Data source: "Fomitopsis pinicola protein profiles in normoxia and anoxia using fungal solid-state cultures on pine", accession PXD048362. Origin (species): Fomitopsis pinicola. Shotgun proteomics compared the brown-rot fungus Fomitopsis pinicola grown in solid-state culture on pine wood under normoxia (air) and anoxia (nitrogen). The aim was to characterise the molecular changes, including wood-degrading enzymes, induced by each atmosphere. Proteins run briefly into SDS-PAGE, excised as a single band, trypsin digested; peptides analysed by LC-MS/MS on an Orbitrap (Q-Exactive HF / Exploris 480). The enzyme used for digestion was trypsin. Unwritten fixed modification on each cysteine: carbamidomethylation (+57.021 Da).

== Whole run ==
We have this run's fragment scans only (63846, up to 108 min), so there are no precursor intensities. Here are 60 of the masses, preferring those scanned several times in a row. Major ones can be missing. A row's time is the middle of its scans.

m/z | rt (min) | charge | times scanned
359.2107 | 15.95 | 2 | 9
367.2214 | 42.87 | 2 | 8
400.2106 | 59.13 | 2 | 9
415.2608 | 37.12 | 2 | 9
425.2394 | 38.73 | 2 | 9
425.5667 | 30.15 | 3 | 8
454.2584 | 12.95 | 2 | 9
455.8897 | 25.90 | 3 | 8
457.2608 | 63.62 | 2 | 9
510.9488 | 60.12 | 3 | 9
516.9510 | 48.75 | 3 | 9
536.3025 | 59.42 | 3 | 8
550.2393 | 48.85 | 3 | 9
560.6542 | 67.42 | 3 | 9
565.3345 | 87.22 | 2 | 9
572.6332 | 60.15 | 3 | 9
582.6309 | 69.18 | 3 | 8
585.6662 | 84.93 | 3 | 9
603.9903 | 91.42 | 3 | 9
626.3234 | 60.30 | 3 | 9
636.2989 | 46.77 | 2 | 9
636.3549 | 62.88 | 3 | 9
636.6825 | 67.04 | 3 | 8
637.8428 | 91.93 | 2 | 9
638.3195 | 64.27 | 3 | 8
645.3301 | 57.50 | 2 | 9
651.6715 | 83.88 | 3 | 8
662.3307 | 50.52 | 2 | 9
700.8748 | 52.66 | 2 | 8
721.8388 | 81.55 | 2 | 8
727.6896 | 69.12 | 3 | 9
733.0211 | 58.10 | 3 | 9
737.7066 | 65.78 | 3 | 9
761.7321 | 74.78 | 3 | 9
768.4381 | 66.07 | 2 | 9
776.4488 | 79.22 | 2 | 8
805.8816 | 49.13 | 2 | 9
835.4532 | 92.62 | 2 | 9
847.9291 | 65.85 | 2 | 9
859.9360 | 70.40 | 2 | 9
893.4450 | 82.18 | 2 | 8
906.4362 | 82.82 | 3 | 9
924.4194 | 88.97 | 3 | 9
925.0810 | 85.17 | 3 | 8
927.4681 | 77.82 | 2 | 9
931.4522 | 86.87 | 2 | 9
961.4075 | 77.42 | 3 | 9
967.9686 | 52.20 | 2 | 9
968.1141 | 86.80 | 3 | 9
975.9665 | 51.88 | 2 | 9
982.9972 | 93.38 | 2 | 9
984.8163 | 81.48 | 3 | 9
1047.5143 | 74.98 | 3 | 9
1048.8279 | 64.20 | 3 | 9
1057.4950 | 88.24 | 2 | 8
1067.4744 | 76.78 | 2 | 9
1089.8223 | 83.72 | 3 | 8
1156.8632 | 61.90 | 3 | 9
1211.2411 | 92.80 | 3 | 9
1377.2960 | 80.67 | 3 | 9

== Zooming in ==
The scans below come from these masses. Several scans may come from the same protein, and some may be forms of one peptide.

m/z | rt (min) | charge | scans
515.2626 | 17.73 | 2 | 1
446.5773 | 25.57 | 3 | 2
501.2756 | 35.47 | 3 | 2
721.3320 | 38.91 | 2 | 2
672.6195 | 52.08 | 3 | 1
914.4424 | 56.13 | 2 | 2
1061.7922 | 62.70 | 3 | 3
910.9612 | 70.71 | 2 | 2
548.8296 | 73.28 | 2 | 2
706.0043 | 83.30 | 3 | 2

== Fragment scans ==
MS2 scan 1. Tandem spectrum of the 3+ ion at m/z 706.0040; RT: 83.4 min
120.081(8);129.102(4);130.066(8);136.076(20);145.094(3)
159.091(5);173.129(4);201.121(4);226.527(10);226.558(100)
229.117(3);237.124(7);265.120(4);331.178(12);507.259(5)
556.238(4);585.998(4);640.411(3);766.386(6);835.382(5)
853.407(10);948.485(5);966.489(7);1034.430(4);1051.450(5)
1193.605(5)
Fragment matches: none
Putative peptide: unidentified

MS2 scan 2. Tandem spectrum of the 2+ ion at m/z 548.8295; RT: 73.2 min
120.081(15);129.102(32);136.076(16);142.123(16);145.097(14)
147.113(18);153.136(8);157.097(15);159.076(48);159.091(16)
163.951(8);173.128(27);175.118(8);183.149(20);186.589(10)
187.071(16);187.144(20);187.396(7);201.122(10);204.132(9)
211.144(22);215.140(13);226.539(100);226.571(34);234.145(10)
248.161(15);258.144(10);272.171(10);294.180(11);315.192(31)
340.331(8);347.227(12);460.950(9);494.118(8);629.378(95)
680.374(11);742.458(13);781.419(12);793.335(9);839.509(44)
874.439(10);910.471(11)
Fragment matches:
175.118  y1+ +R
272.171  y2+ +P
629.378  y5+ +PFL
315.192  y5++
742.458  y6+ +L
839.509  y7+ +P
157.097  b2+ +VG
258.144  b3+ +T
129.102  a2+
120.081  imm. F
Putative peptide: VGTPLPFLPR (firm)
From: Copper transport protein (FOMPIDRAFT_1113205, S8EK42, Fomitopsis schrenkii)

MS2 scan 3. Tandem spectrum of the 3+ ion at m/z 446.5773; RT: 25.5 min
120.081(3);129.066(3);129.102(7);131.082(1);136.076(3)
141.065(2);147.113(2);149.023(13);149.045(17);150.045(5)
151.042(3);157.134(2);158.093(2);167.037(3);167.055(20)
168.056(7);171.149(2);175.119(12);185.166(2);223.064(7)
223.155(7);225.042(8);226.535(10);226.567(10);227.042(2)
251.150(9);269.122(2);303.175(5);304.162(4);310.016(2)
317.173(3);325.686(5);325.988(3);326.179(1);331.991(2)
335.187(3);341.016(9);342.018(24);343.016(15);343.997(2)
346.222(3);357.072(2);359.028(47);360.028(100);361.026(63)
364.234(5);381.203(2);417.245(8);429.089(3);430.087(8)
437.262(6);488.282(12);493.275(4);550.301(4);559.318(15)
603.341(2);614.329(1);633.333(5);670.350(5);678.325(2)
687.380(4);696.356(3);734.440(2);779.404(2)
Fragment matches: none
Putative peptide: none found

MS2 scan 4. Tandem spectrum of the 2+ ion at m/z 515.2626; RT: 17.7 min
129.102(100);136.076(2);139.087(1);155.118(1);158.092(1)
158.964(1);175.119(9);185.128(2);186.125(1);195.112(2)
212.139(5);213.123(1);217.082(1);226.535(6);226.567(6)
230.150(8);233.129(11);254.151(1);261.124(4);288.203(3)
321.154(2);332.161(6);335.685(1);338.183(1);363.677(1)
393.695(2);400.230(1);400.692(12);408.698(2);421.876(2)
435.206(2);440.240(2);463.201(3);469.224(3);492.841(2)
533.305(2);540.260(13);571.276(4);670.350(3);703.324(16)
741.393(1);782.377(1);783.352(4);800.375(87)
Fragment matches:
175.119  y1+ +R
338.183  y2+ +Y
469.224  y3+ +M
540.260  y4+ +A
703.324  y5+ +Y
800.375  y6+ +P
400.692  y6++
230.150  b2+ +TK
158.092  y1-NH3+
321.154  y2-NH3+
783.352  y6-NH3+
212.139  b2-H2O+
213.123  b2-NH3+
233.129  internal-PY-CO
261.124  internal-PY
332.161  internal-PYA
463.201  internal-PYAM
136.076  imm. Y
Putative peptide: TKPYAMYR (firm)
From: Major royal jelly protein (FOMPIDRAFT_126914, S8DV87, Fomitopsis schrenkii)

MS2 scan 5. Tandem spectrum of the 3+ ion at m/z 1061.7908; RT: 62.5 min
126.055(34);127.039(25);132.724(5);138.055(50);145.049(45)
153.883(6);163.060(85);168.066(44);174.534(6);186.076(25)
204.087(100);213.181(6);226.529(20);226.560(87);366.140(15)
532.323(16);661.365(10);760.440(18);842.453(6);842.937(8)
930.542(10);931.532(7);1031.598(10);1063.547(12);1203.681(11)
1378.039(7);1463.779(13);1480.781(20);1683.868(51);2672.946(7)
Fragment matches:
532.323  y4+
661.365  y5+ +E
760.440  y6+ +V
930.542  y8+ +GI
1031.598  y9+ +T
1203.681  y11+ +AT
138.055  ox HexNAc fragment
168.066  ox HexNAc-2H2O
186.076  ox HexNAc-H2O
204.087  ox HexNAc
366.140  ox HexHexNAc
1480.781  Y0+
1683.868  Y1+
Putative peptide: YN(+1702.58)ATTGIVEPFIR (good)
From: Major royal jelly protein (FOMPIDRAFT_126914, S8DV87, Fomitopsis schrenkii)

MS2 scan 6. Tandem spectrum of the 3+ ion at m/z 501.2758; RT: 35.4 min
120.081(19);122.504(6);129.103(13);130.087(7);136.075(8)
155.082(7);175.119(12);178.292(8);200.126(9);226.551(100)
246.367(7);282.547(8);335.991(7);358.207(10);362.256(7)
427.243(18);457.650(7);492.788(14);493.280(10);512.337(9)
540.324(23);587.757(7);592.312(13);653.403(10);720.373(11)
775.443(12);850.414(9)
Fragment matches:
358.207  y4+
592.312  y6+ +SF
720.373  y7+ +Q
427.243  b4+
540.324  b5+ +I
653.403  b6+ +I
129.103  y1-H2O+
130.087  y1-NH3+
120.081  imm. F
Putative peptide: GRNVIIEQSFGGPK (good)
From: Chaperonin GroL (FOMPIDRAFT_1025637, S8DXD9, Fomitopsis schrenkii)

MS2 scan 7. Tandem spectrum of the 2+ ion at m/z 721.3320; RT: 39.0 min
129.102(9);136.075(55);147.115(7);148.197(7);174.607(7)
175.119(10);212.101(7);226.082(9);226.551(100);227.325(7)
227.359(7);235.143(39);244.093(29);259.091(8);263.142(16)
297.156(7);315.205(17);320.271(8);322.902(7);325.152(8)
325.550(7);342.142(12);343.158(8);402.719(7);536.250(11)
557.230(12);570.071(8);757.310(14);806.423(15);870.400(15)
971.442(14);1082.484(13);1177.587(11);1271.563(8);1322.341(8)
Fragment matches:
342.142  y3+ +HAD
557.230  y6+ +SAG
757.310  y8+ +AE
870.400  y9+ +L
971.442  y10+ +T
244.093  b2+ +EN
343.158  b3+ +V
1082.484  y11-NH3+
226.082  b2-H2O+
325.152  b3-H2O+
Putative peptide: ENVQTLAESAGHAD (firm)
From: Major royal jelly protein (FOMPIDRAFT_126914, S8DV87, Fomitopsis schrenkii)

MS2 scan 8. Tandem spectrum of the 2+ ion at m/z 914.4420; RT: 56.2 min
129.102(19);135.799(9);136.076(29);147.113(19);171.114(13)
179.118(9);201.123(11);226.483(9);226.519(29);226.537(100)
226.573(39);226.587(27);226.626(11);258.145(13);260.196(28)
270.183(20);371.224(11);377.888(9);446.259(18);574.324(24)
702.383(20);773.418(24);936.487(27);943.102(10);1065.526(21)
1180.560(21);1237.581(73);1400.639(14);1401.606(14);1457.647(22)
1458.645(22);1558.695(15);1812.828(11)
Fragment matches:
147.113  y1+ +K
260.196  y2+ +L
446.259  y4+ +AD
574.324  y5+ +Q
702.383  y6+ +Q
773.418  y7+ +A
936.487  y8+ +Y
1065.526  y9+ +E
1180.560  y10+ +D
1237.581  y11+ +G
1400.639  y12+ +Y
1457.647  y13+ +G
1558.695  y14+ +T
171.114  b2+ +LG
270.183  b3+ +V
371.224  b4+ +T
129.102  y1-H2O+
201.123  internal-VT
258.145  internal-GVT
136.076  imm. Y
1458.645  y13+ isotope
Putative peptide: LGVTGYGDEYAQQADLK (firm)
From: tripeptidyl-peptidase II (FOMPIDRAFT_83202, S8G5Q6, Fomitopsis schrenkii)

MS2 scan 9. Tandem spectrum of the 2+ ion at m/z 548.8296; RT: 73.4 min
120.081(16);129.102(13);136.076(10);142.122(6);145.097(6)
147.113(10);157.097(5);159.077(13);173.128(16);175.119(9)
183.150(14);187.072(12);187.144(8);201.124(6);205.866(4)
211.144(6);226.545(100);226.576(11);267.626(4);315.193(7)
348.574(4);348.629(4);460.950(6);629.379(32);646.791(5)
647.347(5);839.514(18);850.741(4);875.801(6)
The same precursor as scan 2 and at about the same time. Shared peaks include that scan's b2+, y1+, y5+, y5++ and y7+.
Fragment matches:
175.119  y1+ +R
629.379  y5+
315.193  y5++
839.514  y7+ +PL
157.097  b2+ +VG
129.102  a2+
120.081  imm. F
Putative peptide: VGTPLPFLPR (good)
From: Copper transport protein (FOMPIDRAFT_1113205, S8EK42, Fomitopsis schrenkii)

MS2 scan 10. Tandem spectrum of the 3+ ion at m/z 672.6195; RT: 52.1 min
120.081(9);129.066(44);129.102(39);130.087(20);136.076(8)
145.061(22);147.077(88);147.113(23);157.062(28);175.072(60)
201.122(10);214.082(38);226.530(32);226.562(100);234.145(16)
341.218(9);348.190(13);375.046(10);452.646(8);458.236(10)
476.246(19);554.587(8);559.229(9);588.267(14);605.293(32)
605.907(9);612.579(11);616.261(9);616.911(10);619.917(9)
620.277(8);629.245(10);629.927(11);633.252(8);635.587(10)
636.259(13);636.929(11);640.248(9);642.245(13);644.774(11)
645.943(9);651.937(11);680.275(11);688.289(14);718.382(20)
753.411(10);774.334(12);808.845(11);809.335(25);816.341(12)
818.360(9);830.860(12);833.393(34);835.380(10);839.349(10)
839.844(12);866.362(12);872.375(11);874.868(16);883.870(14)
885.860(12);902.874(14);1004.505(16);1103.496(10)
Fragment matches: none
Putative peptide: unknown

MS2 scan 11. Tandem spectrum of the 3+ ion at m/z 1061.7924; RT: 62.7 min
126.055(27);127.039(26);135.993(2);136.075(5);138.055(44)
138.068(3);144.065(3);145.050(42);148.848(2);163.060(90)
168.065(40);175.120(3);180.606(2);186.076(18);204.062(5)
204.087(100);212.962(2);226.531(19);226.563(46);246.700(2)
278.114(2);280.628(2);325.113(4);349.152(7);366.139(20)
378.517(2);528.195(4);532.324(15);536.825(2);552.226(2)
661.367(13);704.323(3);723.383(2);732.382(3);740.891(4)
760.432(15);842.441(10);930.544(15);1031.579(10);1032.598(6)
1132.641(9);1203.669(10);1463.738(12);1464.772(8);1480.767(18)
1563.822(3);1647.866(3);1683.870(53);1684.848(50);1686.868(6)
Fragment matches:
175.120  y1+ +R
532.324  y4+ +PFI
661.367  y5+ +E
760.432  y6+ +V
930.544  y8+ +GI
1031.579  y9+ +T
1132.641  y10+ +T
1203.669  y11+ +A
278.114  b2+ +YN
349.152  b3+ +A
704.323  b7-NH3+
138.055  ox HexNAc fragment
144.065  ox HexNAc fragment
168.065  ox HexNAc-2H2O
186.076  ox HexNAc-H2O
204.087  ox HexNAc
366.139  ox HexHexNAc
528.195  ox Hex2HexNAc
740.891  Y0++
842.441  Y1++
1480.767  Y0+
1683.870  Y1+
136.075  imm. Y
Putative peptide: YN(+1702.58)ATTGIVEPFIR (good)
From: Major royal jelly protein (FOMPIDRAFT_126914, S8DV87, Fomitopsis schrenkii)

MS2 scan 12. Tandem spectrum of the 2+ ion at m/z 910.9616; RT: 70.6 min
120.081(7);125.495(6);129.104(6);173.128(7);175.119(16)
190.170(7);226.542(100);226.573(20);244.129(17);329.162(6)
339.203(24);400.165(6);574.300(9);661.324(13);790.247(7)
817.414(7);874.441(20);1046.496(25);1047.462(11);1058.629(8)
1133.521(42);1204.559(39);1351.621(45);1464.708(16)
Fragment matches:
175.119  y1+ +R
574.300  y5+
661.324  y6+ +S
817.414  y8+ +GV
874.441  y9+ +G
1046.496  y11+ +GD
1133.521  y12+ +S
1204.559  y13+ +A
1351.621  y14+ +F
1464.708  y15+ +L
244.129  b3+ +GVS
339.203  b4-H2O+
129.104  a2+
120.081  imm. F
Putative peptide: GVSILFASGDGGVSGVQDR (firm)
From: tripeptidyl-peptidase II (FOMPIDRAFT_83202, S8G5Q6, Fomitopsis schrenkii)

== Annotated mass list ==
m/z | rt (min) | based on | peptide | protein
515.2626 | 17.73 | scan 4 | TKPYAMYR | Major royal jelly protein (S8DV87)
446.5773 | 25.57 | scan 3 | unknown | -
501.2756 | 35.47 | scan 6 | GRNVIIEQSFGGPK | Chaperonin GroL (S8DXD9)
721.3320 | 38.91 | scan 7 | ENVQTLAESAGHAD | Major royal jelly protein (S8DV87)
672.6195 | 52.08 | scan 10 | unknown | -
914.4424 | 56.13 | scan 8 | LGVTGYGDEYAQQADLK | tripeptidyl-peptidase II (S8G5Q6)
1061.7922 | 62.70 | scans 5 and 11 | YN(+1702.58)ATTGIVEPFIR | Major royal jelly protein (S8DV87)
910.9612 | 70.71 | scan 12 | GVSILFASGDGGVSGVQDR | tripeptidyl-peptidase II (S8G5Q6)
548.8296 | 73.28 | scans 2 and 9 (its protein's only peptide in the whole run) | VGTPLPFLPR | Copper transport protein (S8EK42) (rests on one peptide)
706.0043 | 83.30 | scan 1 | unknown | -

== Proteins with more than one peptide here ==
- Scans 4, 5, 7 and 11: 3 peptides of Major royal jelly protein (FOMPIDRAFT_126914, S8DV87, Fomitopsis schrenkii). These scans cover residues 338-351, 374-386 and 418-425 of its 445 residues.
- Scans 8 and 12: 2 peptides of tripeptidyl-peptidase II (FOMPIDRAFT_83202, S8G5Q6, Fomitopsis schrenkii). These scans cover residues 236-252 and 369-387 of its 568 residues.